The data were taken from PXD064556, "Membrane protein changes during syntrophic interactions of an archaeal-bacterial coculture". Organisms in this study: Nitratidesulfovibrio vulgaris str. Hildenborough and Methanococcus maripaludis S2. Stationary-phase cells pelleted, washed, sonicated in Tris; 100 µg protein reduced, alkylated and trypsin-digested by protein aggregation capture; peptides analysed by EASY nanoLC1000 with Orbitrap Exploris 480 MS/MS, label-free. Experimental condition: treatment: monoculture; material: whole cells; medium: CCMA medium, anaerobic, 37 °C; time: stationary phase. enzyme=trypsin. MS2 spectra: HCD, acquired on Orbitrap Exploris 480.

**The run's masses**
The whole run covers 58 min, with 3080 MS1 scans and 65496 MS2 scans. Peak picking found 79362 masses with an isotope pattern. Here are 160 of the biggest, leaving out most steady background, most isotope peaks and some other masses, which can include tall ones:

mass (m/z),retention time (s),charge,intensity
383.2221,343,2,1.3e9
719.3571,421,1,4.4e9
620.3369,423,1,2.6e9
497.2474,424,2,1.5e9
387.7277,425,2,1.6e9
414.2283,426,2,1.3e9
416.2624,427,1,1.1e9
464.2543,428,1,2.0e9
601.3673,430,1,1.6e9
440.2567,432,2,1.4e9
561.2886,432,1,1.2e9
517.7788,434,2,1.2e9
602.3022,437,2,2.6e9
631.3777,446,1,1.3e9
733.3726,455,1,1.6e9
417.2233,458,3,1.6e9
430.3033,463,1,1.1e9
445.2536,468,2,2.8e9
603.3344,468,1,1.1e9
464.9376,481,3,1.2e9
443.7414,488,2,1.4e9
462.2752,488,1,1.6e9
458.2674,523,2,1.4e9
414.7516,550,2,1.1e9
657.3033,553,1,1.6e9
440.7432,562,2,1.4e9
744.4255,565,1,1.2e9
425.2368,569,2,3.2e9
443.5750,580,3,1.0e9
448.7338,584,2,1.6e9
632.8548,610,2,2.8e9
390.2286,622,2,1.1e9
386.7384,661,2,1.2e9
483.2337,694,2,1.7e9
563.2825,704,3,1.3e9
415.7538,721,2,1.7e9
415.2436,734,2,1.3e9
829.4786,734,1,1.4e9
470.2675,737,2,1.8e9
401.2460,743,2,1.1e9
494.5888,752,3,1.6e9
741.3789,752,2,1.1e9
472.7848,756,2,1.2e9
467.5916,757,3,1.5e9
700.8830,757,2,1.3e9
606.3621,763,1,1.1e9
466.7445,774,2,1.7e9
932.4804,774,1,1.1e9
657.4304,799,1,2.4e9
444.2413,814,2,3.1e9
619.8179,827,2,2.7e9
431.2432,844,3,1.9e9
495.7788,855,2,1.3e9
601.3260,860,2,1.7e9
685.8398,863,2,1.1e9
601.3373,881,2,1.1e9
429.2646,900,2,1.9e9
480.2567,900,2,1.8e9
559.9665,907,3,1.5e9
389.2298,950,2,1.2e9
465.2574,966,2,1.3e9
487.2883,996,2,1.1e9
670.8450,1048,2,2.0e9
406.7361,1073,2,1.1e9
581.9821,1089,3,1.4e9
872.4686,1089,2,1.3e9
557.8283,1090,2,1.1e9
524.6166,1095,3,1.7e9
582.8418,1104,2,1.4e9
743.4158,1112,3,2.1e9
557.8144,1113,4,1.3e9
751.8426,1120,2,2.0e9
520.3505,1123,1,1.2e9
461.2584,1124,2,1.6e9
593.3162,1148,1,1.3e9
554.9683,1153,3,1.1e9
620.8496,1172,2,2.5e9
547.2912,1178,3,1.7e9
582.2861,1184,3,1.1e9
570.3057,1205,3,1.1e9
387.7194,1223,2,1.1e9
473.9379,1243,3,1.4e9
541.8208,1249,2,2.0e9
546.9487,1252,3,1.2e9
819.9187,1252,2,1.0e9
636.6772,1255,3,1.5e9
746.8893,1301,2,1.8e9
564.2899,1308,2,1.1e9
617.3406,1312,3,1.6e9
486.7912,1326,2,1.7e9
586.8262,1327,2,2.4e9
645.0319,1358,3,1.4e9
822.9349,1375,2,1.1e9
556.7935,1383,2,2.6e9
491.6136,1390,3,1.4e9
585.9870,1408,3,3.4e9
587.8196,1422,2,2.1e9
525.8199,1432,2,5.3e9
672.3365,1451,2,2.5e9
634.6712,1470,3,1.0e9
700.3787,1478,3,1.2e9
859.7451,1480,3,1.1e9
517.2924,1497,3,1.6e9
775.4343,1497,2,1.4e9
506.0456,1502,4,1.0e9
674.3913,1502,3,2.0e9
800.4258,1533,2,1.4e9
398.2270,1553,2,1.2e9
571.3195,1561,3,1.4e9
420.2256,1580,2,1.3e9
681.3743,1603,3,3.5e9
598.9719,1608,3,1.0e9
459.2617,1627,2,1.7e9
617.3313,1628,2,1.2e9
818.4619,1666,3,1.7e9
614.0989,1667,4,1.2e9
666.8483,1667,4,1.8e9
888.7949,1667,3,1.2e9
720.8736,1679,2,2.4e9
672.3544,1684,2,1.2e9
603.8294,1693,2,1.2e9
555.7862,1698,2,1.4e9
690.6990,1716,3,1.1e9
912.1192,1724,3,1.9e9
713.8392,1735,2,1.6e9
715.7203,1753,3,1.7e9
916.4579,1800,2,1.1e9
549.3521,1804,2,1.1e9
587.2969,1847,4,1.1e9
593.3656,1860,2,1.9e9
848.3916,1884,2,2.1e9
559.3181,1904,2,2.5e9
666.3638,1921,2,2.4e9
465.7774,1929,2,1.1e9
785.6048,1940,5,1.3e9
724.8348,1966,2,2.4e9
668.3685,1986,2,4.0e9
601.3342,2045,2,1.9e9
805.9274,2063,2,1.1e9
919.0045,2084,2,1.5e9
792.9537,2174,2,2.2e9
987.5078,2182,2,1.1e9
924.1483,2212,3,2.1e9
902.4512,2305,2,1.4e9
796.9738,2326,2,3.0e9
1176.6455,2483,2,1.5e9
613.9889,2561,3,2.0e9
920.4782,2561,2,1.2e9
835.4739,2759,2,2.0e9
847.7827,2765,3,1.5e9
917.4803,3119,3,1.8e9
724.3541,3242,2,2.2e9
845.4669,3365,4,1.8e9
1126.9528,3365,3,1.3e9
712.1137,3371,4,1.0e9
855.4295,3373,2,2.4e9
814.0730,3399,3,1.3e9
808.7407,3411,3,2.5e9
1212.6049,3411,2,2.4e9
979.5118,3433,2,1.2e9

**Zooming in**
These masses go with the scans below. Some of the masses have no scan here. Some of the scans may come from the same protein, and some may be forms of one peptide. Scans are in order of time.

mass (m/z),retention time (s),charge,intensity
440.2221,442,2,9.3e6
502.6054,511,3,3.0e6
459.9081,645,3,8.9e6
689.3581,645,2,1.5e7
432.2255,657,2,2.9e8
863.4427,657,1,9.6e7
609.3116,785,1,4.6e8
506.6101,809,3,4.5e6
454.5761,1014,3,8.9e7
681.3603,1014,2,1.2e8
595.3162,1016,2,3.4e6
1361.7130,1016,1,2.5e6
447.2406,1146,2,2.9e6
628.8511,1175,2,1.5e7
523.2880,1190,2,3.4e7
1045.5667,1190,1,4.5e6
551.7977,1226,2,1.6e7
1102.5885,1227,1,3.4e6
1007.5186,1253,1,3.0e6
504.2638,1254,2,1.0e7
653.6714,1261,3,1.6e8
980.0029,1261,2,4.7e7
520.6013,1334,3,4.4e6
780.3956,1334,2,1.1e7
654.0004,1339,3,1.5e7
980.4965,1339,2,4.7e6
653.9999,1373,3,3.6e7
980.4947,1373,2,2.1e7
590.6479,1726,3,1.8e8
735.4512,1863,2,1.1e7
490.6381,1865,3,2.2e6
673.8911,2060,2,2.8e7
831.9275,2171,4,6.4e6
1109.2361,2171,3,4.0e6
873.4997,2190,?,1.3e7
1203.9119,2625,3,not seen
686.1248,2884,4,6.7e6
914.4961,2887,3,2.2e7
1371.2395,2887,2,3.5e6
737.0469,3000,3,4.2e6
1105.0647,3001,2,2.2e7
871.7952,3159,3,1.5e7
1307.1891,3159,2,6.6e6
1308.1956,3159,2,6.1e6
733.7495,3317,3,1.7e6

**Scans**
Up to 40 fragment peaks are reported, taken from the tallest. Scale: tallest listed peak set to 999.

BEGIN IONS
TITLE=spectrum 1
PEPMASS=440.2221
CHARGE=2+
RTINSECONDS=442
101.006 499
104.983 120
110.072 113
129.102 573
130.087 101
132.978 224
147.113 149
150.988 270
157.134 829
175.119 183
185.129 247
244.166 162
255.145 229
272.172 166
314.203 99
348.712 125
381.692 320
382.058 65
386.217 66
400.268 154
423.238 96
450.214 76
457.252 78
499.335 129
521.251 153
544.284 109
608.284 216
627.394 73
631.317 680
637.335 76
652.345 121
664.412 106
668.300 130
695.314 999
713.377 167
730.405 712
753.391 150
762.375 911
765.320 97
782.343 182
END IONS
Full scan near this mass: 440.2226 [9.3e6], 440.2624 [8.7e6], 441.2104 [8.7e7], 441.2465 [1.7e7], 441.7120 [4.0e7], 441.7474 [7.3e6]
Proposed peptide: ALSSAM[+15.9949]QR, 99%
Peak assignments: a2 157.134 | y1 175.119 | b2 185.129 | a3 244.166 | y3-CH4SO 386.217 | y3 450.214 | y4-CH4SO 457.252 | y4 521.251 | y5-CH4SO 544.284 | y5 608.284 | y6-CH4SO 631.317 | y6 695.314

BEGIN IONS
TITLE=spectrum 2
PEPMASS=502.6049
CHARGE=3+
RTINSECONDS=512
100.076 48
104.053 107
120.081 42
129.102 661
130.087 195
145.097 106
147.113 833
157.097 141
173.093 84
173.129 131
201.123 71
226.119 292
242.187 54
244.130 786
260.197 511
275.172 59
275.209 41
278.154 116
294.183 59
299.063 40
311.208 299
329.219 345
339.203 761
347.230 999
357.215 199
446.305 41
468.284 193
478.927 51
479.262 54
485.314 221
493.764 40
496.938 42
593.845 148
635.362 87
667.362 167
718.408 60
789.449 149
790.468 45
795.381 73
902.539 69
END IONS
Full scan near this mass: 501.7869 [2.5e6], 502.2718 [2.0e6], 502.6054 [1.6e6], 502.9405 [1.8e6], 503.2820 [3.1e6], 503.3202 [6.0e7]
Proposed peptide: ATM[+15.9949]GNLIADKEAKK, 99%
Peak assignments: imm. M 104.053 | y1-H2O 129.102 | y1-NH3 130.087 | a2 145.097 | y1 147.113 | b2 173.093 | y2 275.209 | y3-NH3 329.219 | y13+++ 478.927 | y13+++ M+1 479.262 | y11++ 593.845 | y12-CH4SO++ 635.362 | y12++ 667.362 | y6 718.408 | y7 789.449 | y8 902.539

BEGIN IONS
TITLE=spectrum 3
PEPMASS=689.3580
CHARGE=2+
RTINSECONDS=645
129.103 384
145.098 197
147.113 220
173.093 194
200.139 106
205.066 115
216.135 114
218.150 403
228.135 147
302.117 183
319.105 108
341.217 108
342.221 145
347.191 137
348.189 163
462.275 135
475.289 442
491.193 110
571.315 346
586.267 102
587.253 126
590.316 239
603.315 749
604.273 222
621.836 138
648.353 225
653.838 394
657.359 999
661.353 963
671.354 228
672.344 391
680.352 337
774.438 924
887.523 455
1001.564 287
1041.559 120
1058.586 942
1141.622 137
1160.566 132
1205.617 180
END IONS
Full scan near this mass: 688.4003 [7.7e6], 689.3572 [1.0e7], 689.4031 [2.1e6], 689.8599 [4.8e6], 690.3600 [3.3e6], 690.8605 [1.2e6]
Against scan 2, this peptide measures about 128.09 Da lighter. Recurring here: that scan's b2 and y1. Shifted by that mass, divided by the ion's charge: scan 2's y6 to 590.316 (y5 here), y7 to 661.353 (y6 here), y8 to 774.438 (y7 here), y12++ to 603.315 (y11++ here).
Proposed peptide: ATM[+15.9949]GNLIADKEAK, 99%
Peak assignments: y1-H2O 129.103 | a2 145.098 | y1 147.113 | b2 173.093 | y2-H2O 200.139 | internal M[+15.9949]G 205.066 | y2 218.150 | internal NL 228.135 | b3-H2O 302.117 | internal M[+15.9949]GN 319.105 | internal NLI 341.217 | y3 347.191 | y4 475.289 | b5 491.193 | y11-CH4SO++ 571.315 | b6-H2O 586.267 | b6-NH3 587.253 | y5 590.316 | y11++ 603.315 | b6 604.273 | y12-CH4SO++ 621.836 | y12++ 653.838 | parent-CH4SO++ 657.359 | y6 661.353 | parent-H2O++ 680.352 | y7 774.438 | y8 887.523 | y9 1001.564 | y10-NH3 1041.559 | y10 1058.586 | y11-CH4SO 1141.622 | b11 1160.566 | y11 1205.617

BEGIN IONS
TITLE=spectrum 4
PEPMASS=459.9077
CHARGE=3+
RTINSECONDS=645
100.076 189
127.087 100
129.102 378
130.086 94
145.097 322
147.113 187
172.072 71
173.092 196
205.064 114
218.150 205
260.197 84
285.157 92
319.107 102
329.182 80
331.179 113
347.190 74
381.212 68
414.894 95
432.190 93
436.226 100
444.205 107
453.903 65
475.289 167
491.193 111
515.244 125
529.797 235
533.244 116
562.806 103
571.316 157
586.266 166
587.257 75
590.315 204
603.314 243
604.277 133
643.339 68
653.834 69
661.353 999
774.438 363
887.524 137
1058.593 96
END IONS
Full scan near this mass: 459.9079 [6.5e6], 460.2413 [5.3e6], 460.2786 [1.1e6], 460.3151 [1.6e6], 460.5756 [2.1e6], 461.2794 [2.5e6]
The same neutral mass as scan 3, at another charge and at about the same time. Recurring here: scan 3's y4, y5, y6, y7, y8, y10, y11++ and y12++.
Proposed peptide: ATM[+15.9949]GNLIADKEAK, 99%
Peak assignments: y1-H2O 129.102 | y1-NH3 130.086 | a2 145.097 | y1 147.113 | internal GN 172.072 | b2 173.092 | internal M[+15.9949]G 205.064 | y2 218.150 | internal GNL 285.157 | internal M[+15.9949]GN 319.107 | y3-H2O 329.182 | y6++ 331.179 | y3 347.190 | internal M[+15.9949]GNL 432.190 | y12+++ 436.226 | parent-H2O+++ 453.903 | y4 475.289 | b5 491.193 | y10++ 529.797 | y11-CH4SO++ 571.316 | b6-H2O 586.266 | y5 590.315 | y11++ 603.314 | b6 604.277 | y6-H2O 643.339 | y12++ 653.834 | y6 661.353 | y7 774.438 | y8 887.524 | y10 1058.593

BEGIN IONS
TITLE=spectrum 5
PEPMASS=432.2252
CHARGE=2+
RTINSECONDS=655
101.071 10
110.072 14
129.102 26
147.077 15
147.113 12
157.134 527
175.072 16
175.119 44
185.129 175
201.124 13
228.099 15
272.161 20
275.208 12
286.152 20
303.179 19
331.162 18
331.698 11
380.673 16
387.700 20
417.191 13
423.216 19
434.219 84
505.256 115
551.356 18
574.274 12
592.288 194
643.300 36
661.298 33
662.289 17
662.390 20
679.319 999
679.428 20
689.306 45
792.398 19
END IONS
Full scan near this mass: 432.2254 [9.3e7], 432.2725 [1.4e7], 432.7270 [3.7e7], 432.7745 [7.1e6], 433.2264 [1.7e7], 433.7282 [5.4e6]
Relative to scan 1, the neutral mass is about 15.99 Da lighter. Recurring here: that scan's b2 and y1. Moved by the same mass: that scan's y3 to 434.219, y4 to 505.256, y5 to 592.288, y6 to 679.319.
Proposed peptide: ALSSAMQR, 99%
Peak assignments: imm. Q 101.071 | internal SS-CO 147.077 | a2 157.134 | internal SS 175.072 | y1 175.119 | b2 185.129 | internal LS 201.124 | b3 272.161 | y2-NH3 286.152 | y2 303.179 | y6-H2O++ 331.162 | y7-H2O++ 387.700 | y3-NH3 417.191 | parent-H2O++ 423.216 | y3 434.219 | y4 505.256 | y5-H2O 574.274 | y5 592.288 | y6-NH3 662.289 | y6 679.319 | y7 792.398

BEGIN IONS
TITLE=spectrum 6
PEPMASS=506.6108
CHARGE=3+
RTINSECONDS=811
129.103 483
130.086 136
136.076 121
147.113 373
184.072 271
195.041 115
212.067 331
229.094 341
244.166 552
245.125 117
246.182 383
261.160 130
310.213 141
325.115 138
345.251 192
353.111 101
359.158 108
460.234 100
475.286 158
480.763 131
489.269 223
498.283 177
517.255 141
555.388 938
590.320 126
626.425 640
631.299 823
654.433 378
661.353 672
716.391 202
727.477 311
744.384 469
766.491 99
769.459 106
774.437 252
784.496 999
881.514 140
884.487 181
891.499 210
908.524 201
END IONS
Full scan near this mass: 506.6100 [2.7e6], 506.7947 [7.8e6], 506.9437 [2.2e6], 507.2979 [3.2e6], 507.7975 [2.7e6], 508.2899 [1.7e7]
Compared with scan 3, the neutral mass is about 140.11 Da heavier. Recurring here: that scan's y1, y4, y5, y6 and y7. Moved by the same mass: that scan's b5 to 631.299 (b6 here), b6 to 744.384 (b7 here).
Proposed peptide: RATMGNLIADKEAK, 99%
Peak assignments: y1-H2O 129.103 | y1-NH3 130.086 | y1 147.113 | b4 460.234 | y4 475.286 | b5 517.255 | y5 590.320 | b6 631.299 | y6 661.353 | a7 716.391 | b7 744.384 | y7 774.437

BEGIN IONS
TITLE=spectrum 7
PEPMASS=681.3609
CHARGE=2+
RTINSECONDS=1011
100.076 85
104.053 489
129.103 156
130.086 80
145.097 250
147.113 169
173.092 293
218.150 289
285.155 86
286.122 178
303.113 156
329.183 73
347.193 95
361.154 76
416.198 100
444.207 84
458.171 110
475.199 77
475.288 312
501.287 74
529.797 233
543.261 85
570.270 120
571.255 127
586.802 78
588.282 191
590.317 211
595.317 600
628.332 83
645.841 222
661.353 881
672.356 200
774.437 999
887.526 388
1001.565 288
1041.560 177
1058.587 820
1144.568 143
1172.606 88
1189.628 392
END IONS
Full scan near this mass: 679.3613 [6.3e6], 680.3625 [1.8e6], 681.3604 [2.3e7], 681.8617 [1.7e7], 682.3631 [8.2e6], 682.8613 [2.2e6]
Relative to scan 4, the neutral mass is about 15.99 Da lighter. Shared peaks include scan 4's y3, y4, y5, y6, y7, y8, y10 and y10++. Moved by the same mass, divided by the ion's charge: that scan's b5 to 475.199, b6 to 588.282, y11++ to 595.317, y12++ to 645.841.
Proposed peptide: ATMGNLIADKEAK, 99%
Peak assignments: imm. M 104.053 | y1-H2O 129.103 | y1-NH3 130.086 | a2 145.097 | y1 147.113 | b2 173.092 | y2 218.150 | internal GNL 285.155 | b3-H2O 286.122 | internal MGN 303.113 | y3-H2O 329.183 | y3 347.193 | b4 361.154 | internal MGNL 416.198 | internal ADKE 444.207 | b5-NH3 458.171 | b5 475.199 | y4 475.288 | y9++ 501.287 | y10++ 529.797 | b6-H2O 570.270 | b6-NH3 571.255 | y11-NH3++ 586.802 | b6 588.282 | y5 590.317 | y11++ 595.317 | y12++ 645.841 | y6 661.353 | parent-H2O++ 672.356 | y7 774.437 | y8 887.526 | y9 1001.565 | y10-NH3 1041.560 | y10 1058.587 | b11 1144.568 | y11-NH3 1172.606 | y11 1189.628

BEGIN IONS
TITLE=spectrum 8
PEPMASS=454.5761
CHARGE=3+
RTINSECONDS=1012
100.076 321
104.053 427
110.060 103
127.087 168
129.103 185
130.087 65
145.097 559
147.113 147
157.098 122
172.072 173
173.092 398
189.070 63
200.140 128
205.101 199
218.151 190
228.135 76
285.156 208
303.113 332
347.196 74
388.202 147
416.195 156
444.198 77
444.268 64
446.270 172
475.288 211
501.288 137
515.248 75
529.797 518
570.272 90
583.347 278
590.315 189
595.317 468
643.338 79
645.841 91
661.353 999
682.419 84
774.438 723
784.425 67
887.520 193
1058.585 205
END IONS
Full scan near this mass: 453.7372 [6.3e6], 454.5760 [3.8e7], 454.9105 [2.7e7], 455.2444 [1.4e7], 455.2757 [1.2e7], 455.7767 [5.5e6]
Same neutral mass as scan 7, in a different charge state and at about the same time. Shared peaks include scan 7's y6, y7, y8, y9++, y10, y10++, y11++ and y12++.
Proposed peptide: ATMGNLIADKEAK, 99%
Peak assignments: imm. M 104.053 | y1-H2O 129.103 | y1-NH3 130.087 | a2 145.097 | y1 147.113 | internal GN 172.072 | b2 173.092 | internal MG 189.070 | y2-H2O 200.140 | y2 218.151 | internal NL 228.135 | internal GNL 285.156 | internal MGN 303.113 | y3 347.196 | internal MGNL 416.195 | y8++ 444.268 | y4 475.288 | y9++ 501.288 | y10++ 529.797 | b6-H2O 570.272 | y5 590.315 | y11++ 595.317 | y6-H2O 643.338 | y12++ 645.841 | y6 661.353 | y7 774.438 | y8 887.520 | y10 1058.585

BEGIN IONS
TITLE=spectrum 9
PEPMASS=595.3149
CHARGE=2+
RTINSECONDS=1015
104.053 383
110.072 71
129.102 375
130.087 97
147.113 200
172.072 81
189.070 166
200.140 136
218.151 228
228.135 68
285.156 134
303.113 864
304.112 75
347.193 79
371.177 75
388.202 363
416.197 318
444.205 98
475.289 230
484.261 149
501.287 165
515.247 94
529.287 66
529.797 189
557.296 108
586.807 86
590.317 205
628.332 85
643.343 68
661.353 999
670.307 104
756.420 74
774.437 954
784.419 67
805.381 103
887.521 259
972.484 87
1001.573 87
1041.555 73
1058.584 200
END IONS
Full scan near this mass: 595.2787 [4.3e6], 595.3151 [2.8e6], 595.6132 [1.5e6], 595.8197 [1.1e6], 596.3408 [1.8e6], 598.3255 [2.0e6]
Compared with scan 8, this peptide measures about 172.09 Da lighter. The peaks in common include scan 8's y4, y5, y6, y7, y8, y9++, y10 and y10++.
Proposed peptide: MGNLIADKEAK, 99%
Peak assignments: imm. M 104.053 | y1-H2O 129.102 | y1-NH3 130.087 | y1 147.113 | internal GN 172.072 | b2 189.070 | y2-H2O 200.140 | y2 218.151 | internal NL 228.135 | internal GNL 285.156 | b3 303.113 | y3 347.193 | a4 388.202 | b4 416.197 | y4 475.289 | y9++ 501.287 | b5 529.287 | y10++ 529.797 | parent-NH3++ 586.807 | y5 590.317 | y6-H2O 643.343 | y6 661.353 | y7-H2O 756.420 | y7 774.437 | y8 887.521 | b9 972.484 | y9 1001.573 | y10-NH3 1041.555 | y10 1058.584

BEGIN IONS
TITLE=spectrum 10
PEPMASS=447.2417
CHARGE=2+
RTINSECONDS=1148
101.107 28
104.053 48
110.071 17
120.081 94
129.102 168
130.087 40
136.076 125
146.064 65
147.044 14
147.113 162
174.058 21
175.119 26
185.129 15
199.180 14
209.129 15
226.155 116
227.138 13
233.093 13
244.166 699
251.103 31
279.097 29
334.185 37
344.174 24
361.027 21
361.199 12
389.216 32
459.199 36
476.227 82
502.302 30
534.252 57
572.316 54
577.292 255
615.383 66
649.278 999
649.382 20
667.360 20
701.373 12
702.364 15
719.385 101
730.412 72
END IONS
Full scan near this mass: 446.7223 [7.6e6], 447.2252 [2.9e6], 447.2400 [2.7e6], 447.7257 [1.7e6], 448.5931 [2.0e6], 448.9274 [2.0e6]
Proposed peptide: YDLINGAK, 90%
Peak assignments: imm. K 101.107 | y1-H2O 129.102 | y1-NH3 130.087 | imm. Y 136.076 | y1 147.113 | a2 251.103 | b2 279.097 | y4 389.216 | y5 502.302 | y6 615.383 | y7 730.412

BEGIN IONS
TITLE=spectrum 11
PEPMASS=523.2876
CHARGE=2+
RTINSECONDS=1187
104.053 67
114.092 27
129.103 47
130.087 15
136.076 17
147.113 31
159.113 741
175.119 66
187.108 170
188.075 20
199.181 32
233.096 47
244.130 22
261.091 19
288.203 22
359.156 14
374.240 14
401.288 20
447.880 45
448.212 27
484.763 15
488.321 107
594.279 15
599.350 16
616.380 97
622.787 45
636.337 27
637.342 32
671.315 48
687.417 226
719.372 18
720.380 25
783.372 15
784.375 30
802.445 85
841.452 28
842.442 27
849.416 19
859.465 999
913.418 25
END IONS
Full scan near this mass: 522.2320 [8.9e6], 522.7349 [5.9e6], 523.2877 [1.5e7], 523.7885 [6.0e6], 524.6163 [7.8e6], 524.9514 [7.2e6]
Proposed peptide: SVGDAQSLIR, 99%
Peak assignments: a2 159.113 | y1 175.119 | b2 187.108 | b3 244.130 | y2 288.203 | b4 359.156 | y3 401.288 | y4 488.321 | y5-NH3 599.350 | y5 616.380 | y6 687.417 | y7 802.445 | y8-H2O 841.452 | y8-NH3 842.442 | y8 859.465

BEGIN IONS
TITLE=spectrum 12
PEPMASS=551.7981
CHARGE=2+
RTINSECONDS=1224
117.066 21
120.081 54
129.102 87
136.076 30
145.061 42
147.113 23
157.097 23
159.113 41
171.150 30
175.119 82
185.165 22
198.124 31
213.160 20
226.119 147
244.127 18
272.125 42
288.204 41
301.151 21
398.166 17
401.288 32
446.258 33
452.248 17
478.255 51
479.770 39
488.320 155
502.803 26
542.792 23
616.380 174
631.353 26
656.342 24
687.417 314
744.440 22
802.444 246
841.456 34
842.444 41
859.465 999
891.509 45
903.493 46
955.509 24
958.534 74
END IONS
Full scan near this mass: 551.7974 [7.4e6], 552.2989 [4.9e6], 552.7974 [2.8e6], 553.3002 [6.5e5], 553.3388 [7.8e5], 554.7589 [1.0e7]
Against scan 11, this peptide measures about 57.02 Da heavier. Shared peaks include scan 11's y1, y2, y3, y4, y5, y6, y7 and y8. Moved by the same mass: that scan's b2 to 244.127 (b3 here), b3 to 301.151 (b4 here).
Proposed peptide: GSVGDAQSLIR, 99%
Peak assignments: a2 117.066 | internal VG-CO 129.102 | b2 145.061 | internal VG 157.097 | y1 175.119 | b3-H2O 226.119 | b3 244.127 | internal VGD 272.125 | y2 288.204 | b4 301.151 | b5-H2O 398.166 | y3 401.288 | y9++ 479.770 | y4 488.320 | parent-H2O++ 542.792 | y5 616.380 | y6 687.417 | y7 802.444 | y8-H2O 841.456 | y8-NH3 842.444 | y8 859.465 | y9 958.534

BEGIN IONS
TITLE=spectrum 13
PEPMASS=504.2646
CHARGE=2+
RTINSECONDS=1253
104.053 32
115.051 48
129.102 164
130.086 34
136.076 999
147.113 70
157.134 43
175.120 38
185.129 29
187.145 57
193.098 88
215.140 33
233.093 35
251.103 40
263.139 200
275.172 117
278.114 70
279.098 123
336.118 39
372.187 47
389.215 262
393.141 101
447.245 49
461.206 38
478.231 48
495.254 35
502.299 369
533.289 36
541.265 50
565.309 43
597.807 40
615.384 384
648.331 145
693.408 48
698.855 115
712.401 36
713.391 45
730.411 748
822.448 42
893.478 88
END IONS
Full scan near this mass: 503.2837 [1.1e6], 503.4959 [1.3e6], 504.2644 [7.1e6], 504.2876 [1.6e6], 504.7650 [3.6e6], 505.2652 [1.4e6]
Against scan 10, the neutral mass is about 114.05 Da heavier. Recurring here: that scan's y1, y4, y5, y6 and y7. Shifted by that mass: that scan's b2 to 393.141 (b4 here).
Proposed peptide: GGYDLINGAK, 99%
Peak assignments: b2 115.051 | y1-H2O 129.102 | y1-NH3 130.086 | imm. Y 136.076 | y1 147.113 | internal YD-CO 251.103 | y3 275.172 | b3 278.114 | internal YD 279.098 | internal GYD 336.118 | y4-NH3 372.187 | y4 389.215 | b4 393.141 | y8++ 447.245 | parent-H2O++ 495.254 | y5 502.299 | y6 615.384 | y7-H2O 712.401 | y7-NH3 713.391 | y7 730.411 | y8 893.478

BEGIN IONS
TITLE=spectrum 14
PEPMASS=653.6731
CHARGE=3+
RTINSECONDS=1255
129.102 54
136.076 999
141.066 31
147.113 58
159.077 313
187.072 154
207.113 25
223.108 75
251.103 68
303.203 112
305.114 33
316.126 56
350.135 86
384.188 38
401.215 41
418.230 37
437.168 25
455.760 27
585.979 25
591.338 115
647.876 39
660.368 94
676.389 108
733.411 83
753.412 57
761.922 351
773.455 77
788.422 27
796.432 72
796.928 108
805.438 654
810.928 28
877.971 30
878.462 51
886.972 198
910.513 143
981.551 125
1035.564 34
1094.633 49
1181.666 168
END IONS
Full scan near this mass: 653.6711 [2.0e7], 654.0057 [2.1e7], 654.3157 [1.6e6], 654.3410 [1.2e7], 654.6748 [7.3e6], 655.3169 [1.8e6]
Proposed peptide: DAYSGNGISLAHINKDGVK, 99%
Peak assignments: y1-H2O 129.102 | imm. Y 136.076 | y1 147.113 | a2 159.077 | b2 187.072 | internal YS-CO 223.108 | internal YS 251.103 | y3 303.203 | internal SGNG 316.126 | b3 350.135 | y4 418.230 | b4 437.168 | y8++ 455.760 | y11++ 591.338 | y12++ 647.876 | y6 660.368 | y13++ 676.389 | y14++ 733.411 | y15-NH3++ 753.412 | y15++ 761.922 | y7 773.455 | y16-H2O++ 796.432 | y16-NH3++ 796.928 | y16++ 805.438 | y17-H2O++ 877.971 | y17-NH3++ 878.462 | y17++ 886.972 | y8 910.513 | y9 981.551 | y10 1094.633 | y11 1181.666

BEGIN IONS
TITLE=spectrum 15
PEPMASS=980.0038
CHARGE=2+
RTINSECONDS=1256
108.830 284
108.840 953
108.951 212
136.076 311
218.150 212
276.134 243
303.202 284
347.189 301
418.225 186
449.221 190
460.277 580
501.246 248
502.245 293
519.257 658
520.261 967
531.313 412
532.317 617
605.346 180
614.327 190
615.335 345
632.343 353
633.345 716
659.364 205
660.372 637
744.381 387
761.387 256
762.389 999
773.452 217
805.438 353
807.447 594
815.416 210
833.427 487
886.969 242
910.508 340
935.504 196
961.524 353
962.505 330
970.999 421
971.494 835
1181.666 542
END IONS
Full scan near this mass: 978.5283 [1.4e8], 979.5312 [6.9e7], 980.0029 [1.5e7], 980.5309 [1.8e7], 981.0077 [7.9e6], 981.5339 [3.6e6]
Same neutral mass as scan 14, in a different charge state and at about the same time. Recurring here: that scan's y3, y4, y6, y7, y8, y11, y16++ and y17++.
Proposed peptide: DAYSGNGISLAHINKDGVK, 90%
Peak assignments: imm. Y 136.076 | y3 303.202 | y4 418.225 | y6 660.372 | b15-H2O++ 762.389 | y7 773.452 | y16++ 805.438 | y17++ 886.969 | y8 910.508 | parent-H2O++ 970.999 | parent-NH3++ 971.494 | y11 1181.666

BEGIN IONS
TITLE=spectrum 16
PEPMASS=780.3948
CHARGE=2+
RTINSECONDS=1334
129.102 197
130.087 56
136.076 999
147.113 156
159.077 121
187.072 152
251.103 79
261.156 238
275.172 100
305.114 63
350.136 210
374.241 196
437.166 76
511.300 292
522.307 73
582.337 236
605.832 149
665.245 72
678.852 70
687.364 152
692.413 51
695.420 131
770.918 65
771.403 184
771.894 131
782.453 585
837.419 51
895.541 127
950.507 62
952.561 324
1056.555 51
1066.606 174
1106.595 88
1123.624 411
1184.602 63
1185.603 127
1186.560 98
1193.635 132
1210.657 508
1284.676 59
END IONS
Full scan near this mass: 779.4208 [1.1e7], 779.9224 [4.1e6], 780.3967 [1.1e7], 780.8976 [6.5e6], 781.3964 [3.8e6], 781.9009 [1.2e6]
Compared with scan 15, the neutral mass is about 399.22 Da lighter. Moved by the same mass, divided by the ion's charge: scan 15's y6 to 261.156 (y2 here), y7 to 374.241 (y3 here), y8 to 511.300 (y4 here), y11 to 782.453 (y7 here), y16++ to 605.832 (y12++ here).
Proposed peptide: DAYSGNGISLAHINK, 99%
Peak assignments: y1-H2O 129.102 | y1-NH3 130.087 | imm. Y 136.076 | y1 147.113 | a2 159.077 | b2 187.072 | internal YS 251.103 | y2 261.156 | b3 350.136 | y3 374.241 | b4 437.166 | y4 511.300 | y5 582.337 | y12++ 605.832 | y13-NH3++ 678.852 | y13++ 687.364 | y6 695.420 | y7 782.453 | y8 895.541 | y9 952.561 | y10 1066.606 | y11-NH3 1106.595 | y11 1123.624 | b12 1186.560 | y12-NH3 1193.635 | y12 1210.657

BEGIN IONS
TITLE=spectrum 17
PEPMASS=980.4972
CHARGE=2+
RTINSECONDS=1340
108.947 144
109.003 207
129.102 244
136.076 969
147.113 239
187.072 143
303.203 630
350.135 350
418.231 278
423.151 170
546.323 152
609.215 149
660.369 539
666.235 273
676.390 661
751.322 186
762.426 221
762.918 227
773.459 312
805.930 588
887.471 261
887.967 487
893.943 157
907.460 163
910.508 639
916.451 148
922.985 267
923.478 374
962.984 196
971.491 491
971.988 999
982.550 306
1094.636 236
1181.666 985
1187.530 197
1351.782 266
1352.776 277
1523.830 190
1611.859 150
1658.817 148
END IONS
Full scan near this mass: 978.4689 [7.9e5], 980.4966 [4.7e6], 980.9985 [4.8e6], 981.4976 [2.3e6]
Relative to scan 14, the neutral mass is about 0.98 Da heavier. Recurring here: that scan's y3, y4, y6, y7, y8, y10, y11 and y13++. Shifted by that mass, divided by the ion's charge: that scan's y15++ to 762.426, y16++ to 805.930, y17++ to 887.471.
Proposed peptide: DAYSGN[+0.9840]GISLAHINKDGVK, 99%
Peak assignments: y1-H2O 129.102 | imm. Y 136.076 | y1 147.113 | b2 187.072 | y3 303.203 | b3 350.135 | y4 418.231 | internal YSGN[+0.9840] 423.151 | y5 546.323 | b6 609.215 | y6 660.369 | b7 666.235 | y13++ 676.390 | y15++ 762.426 | y7 773.459 | y16++ 805.930 | y17++ 887.471 | y17++ M+1 887.967 | y8 910.508 | y18++ 922.985 | parent-H2O++ 971.491 | parent-NH3++ 971.988 | y10 1094.636 | y11 1181.666 | b12 1187.530 | y13 1351.782 | y13 M+1 1352.776 | y15 1523.830

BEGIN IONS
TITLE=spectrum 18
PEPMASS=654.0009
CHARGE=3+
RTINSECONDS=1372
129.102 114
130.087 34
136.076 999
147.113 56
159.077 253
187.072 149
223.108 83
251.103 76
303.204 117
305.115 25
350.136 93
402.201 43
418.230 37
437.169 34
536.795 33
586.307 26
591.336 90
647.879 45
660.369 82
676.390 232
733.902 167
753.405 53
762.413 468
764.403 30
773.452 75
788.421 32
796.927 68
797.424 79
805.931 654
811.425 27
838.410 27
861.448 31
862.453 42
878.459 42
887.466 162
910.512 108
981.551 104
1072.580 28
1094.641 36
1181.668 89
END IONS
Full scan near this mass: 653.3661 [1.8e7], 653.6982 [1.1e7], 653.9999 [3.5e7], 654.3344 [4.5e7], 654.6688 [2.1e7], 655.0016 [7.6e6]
The same neutral mass as scan 17, in a different charge state. Shared peaks include that scan's y7, y8, y10, y11, y13++, y15++, y16++ and y17++.
Proposed peptide: DAYSGN[+0.9840]GISLAHINKDGVK, 99%
Peak assignments: y1-H2O 129.102 | y1-NH3 130.087 | imm. Y 136.076 | y1 147.113 | a2 159.077 | b2 187.072 | internal YS-CO 223.108 | internal YS 251.103 | y3 303.204 | b3 350.136 | y4 418.230 | b4 437.169 | y11++ 591.336 | y12++ 647.879 | y6 660.369 | y13++ 676.390 | y14++ 733.902 | y15-H2O++ 753.405 | y15++ 762.413 | y7 773.452 | y16-H2O++ 796.927 | y16-NH3++ 797.424 | y16++ 805.931 | y17-H2O++ 878.459 | y17++ 887.466 | y8 910.512 | y9 981.551 | y10 1094.641 | y11 1181.668

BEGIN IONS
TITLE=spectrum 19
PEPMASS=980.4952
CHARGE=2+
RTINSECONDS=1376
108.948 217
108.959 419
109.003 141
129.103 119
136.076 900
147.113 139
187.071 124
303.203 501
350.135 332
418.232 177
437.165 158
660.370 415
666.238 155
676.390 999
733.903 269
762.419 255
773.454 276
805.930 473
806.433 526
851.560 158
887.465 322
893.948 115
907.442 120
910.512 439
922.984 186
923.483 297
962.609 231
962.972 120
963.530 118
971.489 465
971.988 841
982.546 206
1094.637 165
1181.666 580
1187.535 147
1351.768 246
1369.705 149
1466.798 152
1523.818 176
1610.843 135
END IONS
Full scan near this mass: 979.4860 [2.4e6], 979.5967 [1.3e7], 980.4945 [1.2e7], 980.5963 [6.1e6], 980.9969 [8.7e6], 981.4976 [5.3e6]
The same precursor as scan 17. The peaks in common include that scan's y11, y13, y13++, y15, y15++, y16++, y17++ and y18++.
Proposed peptide: DAYSGN[+0.9840]GISLAHINKDGVK, 99%
Peak assignments: y1-H2O 129.103 | imm. Y 136.076 | y1 147.113 | b2 187.071 | y3 303.203 | b3 350.135 | y4 418.232 | b4 437.165 | y6 660.370 | b7 666.238 | y13++ 676.390 | y14++ 733.903 | y15++ 762.419 | y7 773.454 | y16++ 805.930 | y16++ M+1 806.433 | y17++ 887.465 | b18++ 907.442 | y8 910.512 | y18++ 922.984 | y18++ M+1 923.483 | parent-H2O++ 971.489 | parent-NH3++ 971.988 | y10 1094.637 | y11 1181.666 | b12 1187.535 | y13 1351.768 | y14 1466.798 | y15 1523.818 | y16 1610.843

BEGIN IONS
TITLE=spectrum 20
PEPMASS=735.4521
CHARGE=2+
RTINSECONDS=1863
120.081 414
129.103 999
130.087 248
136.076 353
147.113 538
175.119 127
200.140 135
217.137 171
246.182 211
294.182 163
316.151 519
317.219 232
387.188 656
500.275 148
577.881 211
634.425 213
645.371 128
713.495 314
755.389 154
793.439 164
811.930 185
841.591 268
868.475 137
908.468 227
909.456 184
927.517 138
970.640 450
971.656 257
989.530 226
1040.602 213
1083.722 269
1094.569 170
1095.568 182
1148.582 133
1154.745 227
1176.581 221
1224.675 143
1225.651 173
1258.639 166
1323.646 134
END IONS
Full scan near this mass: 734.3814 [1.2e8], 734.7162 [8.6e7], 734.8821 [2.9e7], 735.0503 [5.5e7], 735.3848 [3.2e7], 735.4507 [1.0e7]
Proposed peptide: SDIAIEKGLLIAVK, 99%
Peak assignments: y1-H2O 129.103 | y1-NH3 130.087 | y1 147.113 | y2 246.182 | b3 316.151 | y3 317.219 | b4 387.188 | b5 500.275 | y11++ 577.881 | y12++ 634.425 | y7 713.495 | y8 841.591 | b9 927.517 | y9 970.640 | b10 1040.602 | y10 1083.722 | y11 1154.745

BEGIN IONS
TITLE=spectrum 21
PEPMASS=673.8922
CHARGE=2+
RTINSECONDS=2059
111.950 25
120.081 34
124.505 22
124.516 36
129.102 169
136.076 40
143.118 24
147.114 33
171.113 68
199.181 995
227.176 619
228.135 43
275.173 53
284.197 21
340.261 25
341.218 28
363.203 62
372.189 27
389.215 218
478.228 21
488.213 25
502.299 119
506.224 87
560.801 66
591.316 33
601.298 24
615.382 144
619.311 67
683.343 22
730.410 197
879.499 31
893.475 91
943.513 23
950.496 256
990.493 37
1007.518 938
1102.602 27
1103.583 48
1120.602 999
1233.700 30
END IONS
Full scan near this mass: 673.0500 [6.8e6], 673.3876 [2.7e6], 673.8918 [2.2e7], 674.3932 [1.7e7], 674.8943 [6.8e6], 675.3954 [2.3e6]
Compared with scan 13, the neutral mass is about 339.26 Da heavier. The peaks in common include that scan's y1, y3, y4, y5, y6, y7 and y8.
Proposed peptide: LILGGYDLINGAK, 99%
Peak assignments: y1-H2O 129.102 | imm. Y 136.076 | internal LG-CO 143.118 | y1 147.114 | internal LG 171.113 | a2 199.181 | b2 227.176 | internal IN 228.135 | y3 275.173 | internal ILG 284.197 | b3 340.261 | internal LIN 341.218 | y4-NH3 372.189 | y4 389.215 | y5 502.299 | y11++ 560.801 | y6 615.382 | y7 730.410 | y8 893.475 | y9 950.496 | y10-NH3 990.493 | y10 1007.518 | y11-NH3 1103.583 | y11 1120.602

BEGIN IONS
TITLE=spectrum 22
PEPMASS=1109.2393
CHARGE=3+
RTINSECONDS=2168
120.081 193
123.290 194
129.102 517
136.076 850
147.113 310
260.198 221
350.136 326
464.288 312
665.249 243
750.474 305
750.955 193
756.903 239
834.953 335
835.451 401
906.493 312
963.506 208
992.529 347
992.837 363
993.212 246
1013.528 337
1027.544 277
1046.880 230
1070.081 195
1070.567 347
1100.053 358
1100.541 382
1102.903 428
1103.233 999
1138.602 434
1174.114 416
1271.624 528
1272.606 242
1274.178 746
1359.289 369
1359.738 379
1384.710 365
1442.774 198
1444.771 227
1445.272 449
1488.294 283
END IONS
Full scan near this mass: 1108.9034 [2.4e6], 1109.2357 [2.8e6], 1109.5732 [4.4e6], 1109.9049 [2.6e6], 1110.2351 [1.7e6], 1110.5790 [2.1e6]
Proposed peptide: DAYSGNGISLAHINKDGVKLYSDAEIEGFLK with an M+1 precursor, 99%
Peak assignments: imm. F 120.081 | y1-H2O 129.102 | imm. Y 136.076 | y1 147.113 | y2 260.198 | b3 350.136 | y4 464.288 | b7 665.249 | y13++ 756.903 | y15++ 834.953 | y7 835.451 | y8 906.493 | y28+++ 992.529 | y18++ 1013.528 | b20++ 1027.544 | y29+++ 1046.880 | y19++ 1070.081 | b21-H2O++ 1100.053 | b21-NH3++ 1100.541 | parent-H2O+++ 1102.903 | parent-NH3+++ 1103.233 | y20++ 1138.602 | y21++ 1174.114 | y11 1271.624 | y23++ 1274.178 | y12 1384.710 | y27++ 1444.771 | y27++ M+1 1445.272 | y28++ 1488.294

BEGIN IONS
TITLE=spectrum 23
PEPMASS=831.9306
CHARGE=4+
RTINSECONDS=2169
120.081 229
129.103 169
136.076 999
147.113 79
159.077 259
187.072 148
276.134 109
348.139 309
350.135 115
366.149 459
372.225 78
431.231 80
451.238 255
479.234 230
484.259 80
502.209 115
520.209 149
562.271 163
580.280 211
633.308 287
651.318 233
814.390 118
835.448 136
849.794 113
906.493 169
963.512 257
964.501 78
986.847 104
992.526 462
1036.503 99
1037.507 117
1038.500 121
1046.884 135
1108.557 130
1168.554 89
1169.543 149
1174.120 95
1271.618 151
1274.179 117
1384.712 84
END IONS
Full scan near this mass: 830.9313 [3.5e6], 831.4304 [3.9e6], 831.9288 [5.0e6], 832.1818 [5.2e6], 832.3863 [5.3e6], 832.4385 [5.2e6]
Against scan 14, this peptide measures about 1365.70 Da heavier. Recurring here: scan 14's b2, b3 and y1. Shifted by that mass, divided by the ion's charge: scan 14's y11++ to 1274.179 (y23++ here).
Proposed peptide: DAYSGNGISLAHINKDGVKLYSDAEIEGFLK, 90%
Peak assignments: imm. F 120.081 | y1-H2O 129.103 | imm. Y 136.076 | y1 147.113 | a2 159.077 | b2 187.072 | b3 350.135 | y7 835.448 | y23+++ 849.794 | y8 906.493 | y27+++ 963.512 | y28+++ 992.526 | y29+++ 1046.884 | y10 1108.557 | b12-H2O 1168.554 | y21++ 1174.120 | y11 1271.618 | y23++ 1274.179 | y12 1384.712

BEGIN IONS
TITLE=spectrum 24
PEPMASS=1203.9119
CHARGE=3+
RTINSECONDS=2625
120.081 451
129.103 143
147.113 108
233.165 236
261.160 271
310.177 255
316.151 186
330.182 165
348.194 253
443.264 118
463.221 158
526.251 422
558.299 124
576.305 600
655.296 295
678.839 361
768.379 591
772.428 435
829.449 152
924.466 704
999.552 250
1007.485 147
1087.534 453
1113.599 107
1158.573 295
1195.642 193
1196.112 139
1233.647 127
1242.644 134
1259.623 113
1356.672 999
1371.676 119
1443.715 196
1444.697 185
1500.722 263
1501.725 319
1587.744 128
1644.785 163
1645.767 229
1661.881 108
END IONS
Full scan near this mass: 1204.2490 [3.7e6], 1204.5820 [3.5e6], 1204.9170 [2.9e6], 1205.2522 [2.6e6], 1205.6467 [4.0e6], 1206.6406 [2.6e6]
Proposed peptide: LFSLDPVGGINEESSFTATGSGSPTAYGVLESEYK, 99%
Peak assignments: imm. F 120.081 | y1-H2O 129.103 | y1 147.113 | a2 233.165 | b2 261.160 | y2 310.177 | internal SLD 316.151 | b3-H2O 330.182 | b3 348.194 | b4-H2O 443.264 | internal FSLD 463.221 | y4 526.251 | b5-H2O 558.299 | b5 576.305 | y5 655.296 | y12++ 678.839 | y6 768.379 | b7 772.428 | b8 829.449 | y8 924.466 | b10 999.552 | y9 1087.534 | b11 1113.599 | y10 1158.573 | b12 1242.644 | y11 1259.623 | y12 1356.672 | b13 1371.676 | y13 1443.715 | y14 1500.722 | y14 M+1 1501.725 | y15 1587.744 | y16 1644.785

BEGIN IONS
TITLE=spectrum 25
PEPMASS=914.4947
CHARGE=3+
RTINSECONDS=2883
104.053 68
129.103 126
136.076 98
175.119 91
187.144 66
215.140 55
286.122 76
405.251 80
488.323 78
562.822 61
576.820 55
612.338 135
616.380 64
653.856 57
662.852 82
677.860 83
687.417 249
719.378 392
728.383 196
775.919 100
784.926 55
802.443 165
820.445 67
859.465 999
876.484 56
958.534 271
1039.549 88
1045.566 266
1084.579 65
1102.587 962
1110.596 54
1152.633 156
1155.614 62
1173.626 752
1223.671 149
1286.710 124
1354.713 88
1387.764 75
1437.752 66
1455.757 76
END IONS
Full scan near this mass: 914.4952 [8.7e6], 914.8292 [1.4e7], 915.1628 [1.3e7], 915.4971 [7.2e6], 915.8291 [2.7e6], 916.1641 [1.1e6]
Against scan 12, this peptide measures about 1638.88 Da heavier. Recurring here: that scan's y1, y4, y5, y6, y7, y8 and y9.
Proposed peptide: KLYKIDDYIAMTIAGSVGDAQSLIR, 99%
Peak assignments: imm. M 104.053 | imm. Y 136.076 | y1 175.119 | internal TI-CO 187.144 | internal TI 215.140 | b3 405.251 | y4 488.323 | b9++ 576.820 | b10++ 612.338 | y5 616.380 | b11++ 677.860 | y6 687.417 | b12-H2O++ 719.378 | b12++ 728.383 | b13-H2O++ 775.919 | b13++ 784.926 | y7 802.443 | b14++ 820.445 | y8 859.465 | b7 876.484 | y9 958.534 | b8 1039.549 | y10 1045.566 | y11-H2O 1084.579 | y11 1102.587 | b9 1152.633 | y12-H2O 1155.614 | y12 1173.626 | b10 1223.671 | y13 1286.710 | b11 1354.713 | y14 1387.764 | b12-H2O 1437.752 | b12 1455.757

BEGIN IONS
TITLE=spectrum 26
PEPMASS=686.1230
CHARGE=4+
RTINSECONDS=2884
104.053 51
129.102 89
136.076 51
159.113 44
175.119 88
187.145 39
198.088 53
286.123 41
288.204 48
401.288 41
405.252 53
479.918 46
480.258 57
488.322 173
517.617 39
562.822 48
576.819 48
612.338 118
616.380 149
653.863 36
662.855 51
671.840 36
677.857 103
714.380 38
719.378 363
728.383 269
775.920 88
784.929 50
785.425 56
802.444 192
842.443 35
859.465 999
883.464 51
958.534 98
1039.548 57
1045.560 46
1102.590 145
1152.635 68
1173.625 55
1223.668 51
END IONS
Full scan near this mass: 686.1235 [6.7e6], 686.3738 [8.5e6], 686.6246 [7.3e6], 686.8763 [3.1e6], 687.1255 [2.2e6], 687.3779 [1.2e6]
The same neutral mass as scan 25, at another charge and at about the same time. Shared peaks include that scan's y4, y5, y7, y8, y9, y10, y11 and y12.
Proposed peptide: KLYKIDDYIAMTIAGSVGDAQSLIR, 99%
Peak assignments: imm. M 104.053 | imm. Y 136.076 | y1 175.119 | y2 288.204 | y3 401.288 | b3 405.252 | y4 488.322 | b9++ 576.819 | b10++ 612.338 | y5 616.380 | b11++ 677.857 | b12-H2O++ 719.378 | b12++ 728.383 | b13-H2O++ 775.920 | b13++ 784.929 | b13++ M+1 785.425 | y7 802.444 | y8-NH3 842.443 | y8 859.465 | b16-H2O++ 883.464 | y9 958.534 | b8 1039.548 | y10 1045.560 | y11 1102.590 | b9 1152.635 | y12 1173.625 | b10 1223.668

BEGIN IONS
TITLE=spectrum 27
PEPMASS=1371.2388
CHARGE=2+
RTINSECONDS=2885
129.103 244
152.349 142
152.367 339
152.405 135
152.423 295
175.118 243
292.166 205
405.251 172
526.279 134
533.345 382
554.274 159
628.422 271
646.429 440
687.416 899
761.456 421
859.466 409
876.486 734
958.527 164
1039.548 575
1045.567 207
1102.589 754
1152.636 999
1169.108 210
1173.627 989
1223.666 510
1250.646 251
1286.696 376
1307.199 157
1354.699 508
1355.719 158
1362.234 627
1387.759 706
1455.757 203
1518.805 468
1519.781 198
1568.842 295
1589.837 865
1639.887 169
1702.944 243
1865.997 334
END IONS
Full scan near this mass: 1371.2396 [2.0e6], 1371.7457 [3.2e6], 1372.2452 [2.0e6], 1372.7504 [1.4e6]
The same neutral mass as scan 26, in a different charge state and at about the same time. Shared peaks include that scan's b9, b10, y1, y8, y9, y10, y11 and y12.
Proposed peptide: KLYKIDDYIAMTIAGSVGDAQSLIR, 99%
Peak assignments: y1 175.118 | internal YK 292.166 | b3 405.251 | b4 533.345 | b5-H2O 628.422 | b5 646.429 | y6 687.416 | b6 761.456 | y8 859.466 | b7 876.486 | y9 958.527 | b8 1039.548 | y10 1045.567 | y11 1102.589 | b9 1152.636 | y22++ 1169.108 | y12 1173.627 | b10 1223.666 | y23++ 1250.646 | y13 1286.696 | y24++ 1307.199 | b11 1354.699 | parent-H2O++ 1362.234 | y14 1387.759 | b12 1455.757 | y15 1518.805 | b13 1568.842 | y16 1589.837 | b14 1639.887 | y18 1865.997

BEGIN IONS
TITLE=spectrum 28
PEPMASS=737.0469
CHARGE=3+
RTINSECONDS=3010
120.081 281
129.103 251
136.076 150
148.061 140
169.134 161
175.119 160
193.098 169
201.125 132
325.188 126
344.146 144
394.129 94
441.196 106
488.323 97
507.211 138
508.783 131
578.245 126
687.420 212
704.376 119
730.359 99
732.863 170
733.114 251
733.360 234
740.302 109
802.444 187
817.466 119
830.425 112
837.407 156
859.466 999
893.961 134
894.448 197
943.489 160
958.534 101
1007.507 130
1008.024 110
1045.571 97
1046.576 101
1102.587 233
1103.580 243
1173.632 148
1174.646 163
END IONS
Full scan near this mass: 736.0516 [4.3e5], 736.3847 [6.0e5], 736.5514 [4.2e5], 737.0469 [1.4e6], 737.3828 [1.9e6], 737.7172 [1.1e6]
Compared with scan 25, the neutral mass is about 532.34 Da lighter. The peaks in common include that scan's y4, y6, y7, y8, y9, y10, y11 and y12. Shifted by that mass: scan 25's b7 to 344.146 (b3 here), b8 to 507.211 (b4 here).
Proposed peptide: IDDYIAMTIAGSVGDAQSLIR, 99%
Peak assignments: imm. Y 136.076 | y1 175.119 | a2 201.125 | b3 344.146 | y4 488.323 | b4 507.211 | y6 687.420 | y7 802.444 | y8 859.466 | y9 958.534 | y10 1045.571 | y10 M+1 1046.576 | y11 1102.587 | y12 1173.632

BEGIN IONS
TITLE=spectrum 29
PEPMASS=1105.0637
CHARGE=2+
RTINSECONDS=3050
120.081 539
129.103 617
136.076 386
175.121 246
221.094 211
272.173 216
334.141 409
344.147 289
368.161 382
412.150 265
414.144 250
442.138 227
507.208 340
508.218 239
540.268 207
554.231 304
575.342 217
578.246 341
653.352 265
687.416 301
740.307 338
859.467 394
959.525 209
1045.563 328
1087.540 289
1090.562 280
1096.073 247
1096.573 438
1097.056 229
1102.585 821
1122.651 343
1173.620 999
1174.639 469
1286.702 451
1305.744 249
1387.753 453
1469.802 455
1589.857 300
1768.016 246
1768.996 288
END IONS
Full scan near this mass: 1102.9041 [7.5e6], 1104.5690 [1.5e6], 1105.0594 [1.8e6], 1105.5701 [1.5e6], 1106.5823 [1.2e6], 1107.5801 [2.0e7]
The same neutral mass as scan 28, at another charge. The peaks in common include that scan's b3, b4, y1, y6, y8, y10, y11 and y12.
Proposed peptide: IDDYIAMTIAGSVGDAQSLIR, 99%
Peak assignments: imm. Y 136.076 | y1 175.121 | b3 344.147 | b4 507.208 | y6 687.416 | y8 859.467 | y10 1045.563 | y11 1102.585 | y12 1173.620 | y13 1286.702 | y14 1387.753
Another precursor seems to contribute: GYFADWPVEDVIIEKVTVE/2 at m/z 1105.06, with b2 221.094 | b3 368.161 | y5 575.342 | b6 740.307 | y13 1469.802

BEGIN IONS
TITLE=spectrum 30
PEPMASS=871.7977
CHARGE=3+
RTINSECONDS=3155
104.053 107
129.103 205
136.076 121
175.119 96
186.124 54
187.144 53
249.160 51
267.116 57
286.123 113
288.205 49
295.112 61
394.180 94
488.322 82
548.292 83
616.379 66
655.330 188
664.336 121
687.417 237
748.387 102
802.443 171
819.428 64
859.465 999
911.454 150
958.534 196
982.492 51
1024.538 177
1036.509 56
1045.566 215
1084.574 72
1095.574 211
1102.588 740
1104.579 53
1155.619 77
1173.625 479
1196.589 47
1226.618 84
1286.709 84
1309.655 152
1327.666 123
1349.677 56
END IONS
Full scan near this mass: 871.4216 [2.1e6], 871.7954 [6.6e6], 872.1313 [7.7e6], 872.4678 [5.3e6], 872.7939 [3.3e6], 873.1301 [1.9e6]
Compared with scan 25, the neutral mass is about 128.09 Da lighter. Recurring here: scan 25's y6, y7, y8, y9, y10, y11, y12 and y13. Shifted by that mass, divided by the ion's charge: that scan's b7 to 748.387 (b6 here), b8 to 911.454 (b7 here), b9 to 1024.538 (b8 here), b10 to 1095.574 (b9 here), b10++ to 548.292 (b9++ here).
Proposed peptide: LYKIDDYIAMTIAGSVGDAQSLIR, 99%
Peak assignments: imm. M 104.053 | imm. Y 136.076 | y1 175.119 | a2 249.160 | y2 288.205 | y4 488.322 | b9++ 548.292 | y5 616.379 | b11-H2O++ 655.330 | b11++ 664.336 | y6 687.417 | b6 748.387 | y7 802.443 | y8 859.465 | b7 911.454 | y9 958.534 | y19-NH3++ 982.492 | b8 1024.538 | y10 1045.566 | y11-H2O 1084.574 | b9 1095.574 | y11 1102.588 | y12-H2O 1155.619 | y12 1173.625 | b10 1226.618 | y13 1286.709 | b11-H2O 1309.655 | b11 1327.666

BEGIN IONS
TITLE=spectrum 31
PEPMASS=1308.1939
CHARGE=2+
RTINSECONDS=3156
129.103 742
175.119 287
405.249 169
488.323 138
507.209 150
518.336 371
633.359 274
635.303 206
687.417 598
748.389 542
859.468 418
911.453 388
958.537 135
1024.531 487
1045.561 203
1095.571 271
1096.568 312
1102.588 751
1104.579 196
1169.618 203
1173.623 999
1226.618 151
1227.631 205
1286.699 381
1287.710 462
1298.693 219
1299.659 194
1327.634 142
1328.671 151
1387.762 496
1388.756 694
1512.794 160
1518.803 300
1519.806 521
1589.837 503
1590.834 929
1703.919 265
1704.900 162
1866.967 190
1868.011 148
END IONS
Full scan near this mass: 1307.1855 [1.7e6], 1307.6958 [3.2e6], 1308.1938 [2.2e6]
Proposed peptide: LYKIDDYIAMTIAGSVGDAQSLIR with an M+2 precursor, 99%
Peak assignments: y1 175.119 | b3 405.249 | y4 488.323 | internal IDDY 507.209 | b4 518.336 | b5 633.359 | y6 687.417 | b6 748.389 | y8 859.468 | b7 911.453 | y9 958.537 | b8 1024.531 | y10 1045.561 | b9 1095.571 | y21-NH3++ 1096.568 | y11 1102.588 | y12 1173.623 | b10 1226.618 | b10 M+1 1227.631 | y13 1286.699 | y13 M+1 1287.710 | parent-NH3++ 1298.693 | b11 1327.634 | y14 1387.762 | y14 M+1 1388.756 | y15 1518.803 | y15 M+1 1519.806 | y16 1589.837 | y16 M+1 1590.834

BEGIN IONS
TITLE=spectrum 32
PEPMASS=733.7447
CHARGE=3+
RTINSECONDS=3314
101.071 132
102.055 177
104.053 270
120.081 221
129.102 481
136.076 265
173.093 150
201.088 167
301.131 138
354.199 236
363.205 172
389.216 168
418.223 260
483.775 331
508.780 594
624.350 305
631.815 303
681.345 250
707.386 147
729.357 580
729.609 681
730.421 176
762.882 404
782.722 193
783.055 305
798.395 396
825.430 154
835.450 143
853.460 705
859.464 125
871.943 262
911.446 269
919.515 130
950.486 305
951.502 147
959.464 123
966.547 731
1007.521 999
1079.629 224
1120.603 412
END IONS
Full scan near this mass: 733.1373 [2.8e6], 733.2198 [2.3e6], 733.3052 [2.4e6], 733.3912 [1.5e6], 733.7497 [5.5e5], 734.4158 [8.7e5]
Relative to scan 21, this peptide measures about 852.44 Da heavier. Shared peaks include that scan's y4, y7, y9, y10 and y11. Moved by the same mass: that scan's b2 to 1079.629 (b9 here).
Proposed peptide: HYPLLTQLILGGYDLINGAK, 99%
Peak assignments: imm. Q 101.071 | y1-H2O 129.102 | imm. Y 136.076 | b2 301.131 | b6-H2O++ 354.199 | b6++ 363.205 | y4 389.216 | b7-H2O++ 418.223 | b8++ 483.775 | b5 624.350 | b6-H2O 707.386 | y7 730.421 | b7-H2O 835.450 | b7 853.460 | y9 950.486 | b8 966.547 | y10 1007.521 | b9 1079.629 | y11 1120.603

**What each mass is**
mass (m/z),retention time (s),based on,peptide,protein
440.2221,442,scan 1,ALSSAM[+15.9949]QR,psmB
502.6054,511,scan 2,ATM[+15.9949]GNLIADKEAKK,psmB
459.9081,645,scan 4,ATM[+15.9949]GNLIADKEAK,psmB
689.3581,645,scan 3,ATM[+15.9949]GNLIADKEAK,psmB
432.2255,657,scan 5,ALSSAMQR,psmB
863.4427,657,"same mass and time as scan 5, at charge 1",ALSSAMQR,psmB
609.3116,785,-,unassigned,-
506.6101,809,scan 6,RATMGNLIADKEAK,psmB
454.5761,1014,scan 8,ATMGNLIADKEAK,psmB
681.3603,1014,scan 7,ATMGNLIADKEAK,psmB
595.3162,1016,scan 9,MGNLIADKEAK,psmB
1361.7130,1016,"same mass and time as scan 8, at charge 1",ATMGNLIADKEAK,psmB
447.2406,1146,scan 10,YDLINGAK,psmB
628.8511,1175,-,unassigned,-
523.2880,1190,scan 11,SVGDAQSLIR,psmB
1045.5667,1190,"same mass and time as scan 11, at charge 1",SVGDAQSLIR,psmB
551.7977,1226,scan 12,GSVGDAQSLIR,psmB
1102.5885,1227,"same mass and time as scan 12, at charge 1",GSVGDAQSLIR,psmB
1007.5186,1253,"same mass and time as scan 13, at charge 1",GGYDLINGAK,psmB
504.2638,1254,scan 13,GGYDLINGAK,psmB
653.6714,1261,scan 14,DAYSGNGISLAHINKDGVK,psmB
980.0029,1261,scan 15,DAYSGNGISLAHINKDGVK,psmB
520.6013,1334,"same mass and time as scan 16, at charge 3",DAYSGNGISLAHINK,psmB
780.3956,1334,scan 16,DAYSGNGISLAHINK,psmB
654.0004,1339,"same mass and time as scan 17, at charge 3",DAYSGN[+0.9840]GISLAHINKDGVK,psmB
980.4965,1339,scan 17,DAYSGN[+0.9840]GISLAHINKDGVK,psmB
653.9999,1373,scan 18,DAYSGN[+0.9840]GISLAHINKDGVK,psmB
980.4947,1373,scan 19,DAYSGN[+0.9840]GISLAHINKDGVK,psmB
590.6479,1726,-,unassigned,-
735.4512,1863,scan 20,SDIAIEKGLLIAVK,psmB
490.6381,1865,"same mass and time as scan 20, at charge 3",SDIAIEKGLLIAVK,psmB
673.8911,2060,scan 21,LILGGYDLINGAK,psmB
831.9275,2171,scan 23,DAYSGNGISLAHINKDGVKLYSDAEIEGFLK,psmB
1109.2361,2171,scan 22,DAYSGNGISLAHINKDGVKLYSDAEIEGFLK with an M+1 precursor,psmB
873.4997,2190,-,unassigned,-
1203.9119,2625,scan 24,LFSLDPVGGINEESSFTATGSGSPTAYGVLESEYK,psmB
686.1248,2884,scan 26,KLYKIDDYIAMTIAGSVGDAQSLIR,psmB
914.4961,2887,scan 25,KLYKIDDYIAMTIAGSVGDAQSLIR,psmB
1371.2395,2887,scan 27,KLYKIDDYIAMTIAGSVGDAQSLIR,psmB
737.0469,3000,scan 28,IDDYIAMTIAGSVGDAQSLIR,psmB
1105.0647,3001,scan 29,IDDYIAMTIAGSVGDAQSLIR,psmB
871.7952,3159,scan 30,LYKIDDYIAMTIAGSVGDAQSLIR,psmB
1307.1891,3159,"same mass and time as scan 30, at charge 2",LYKIDDYIAMTIAGSVGDAQSLIR,psmB
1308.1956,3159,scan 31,LYKIDDYIAMTIAGSVGDAQSLIR with an M+2 precursor,psmB
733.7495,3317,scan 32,HYPLLTQLILGGYDLINGAK,psmB

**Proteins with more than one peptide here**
- Scans 1, 2, 3, 4, 5, 6, 7, 8, 9, 10, 11, 12, 13, 14, 15, 16, 17, 18, 19, 20, 21, 22, 23, 24, 25, 26, 27, 28, 29, 30, 31 and 32: 19 peptides of Proteasome subunit beta (psmB, Q6LZD4). These scans cover residues 33-71 and 106-213 of its 219 residues.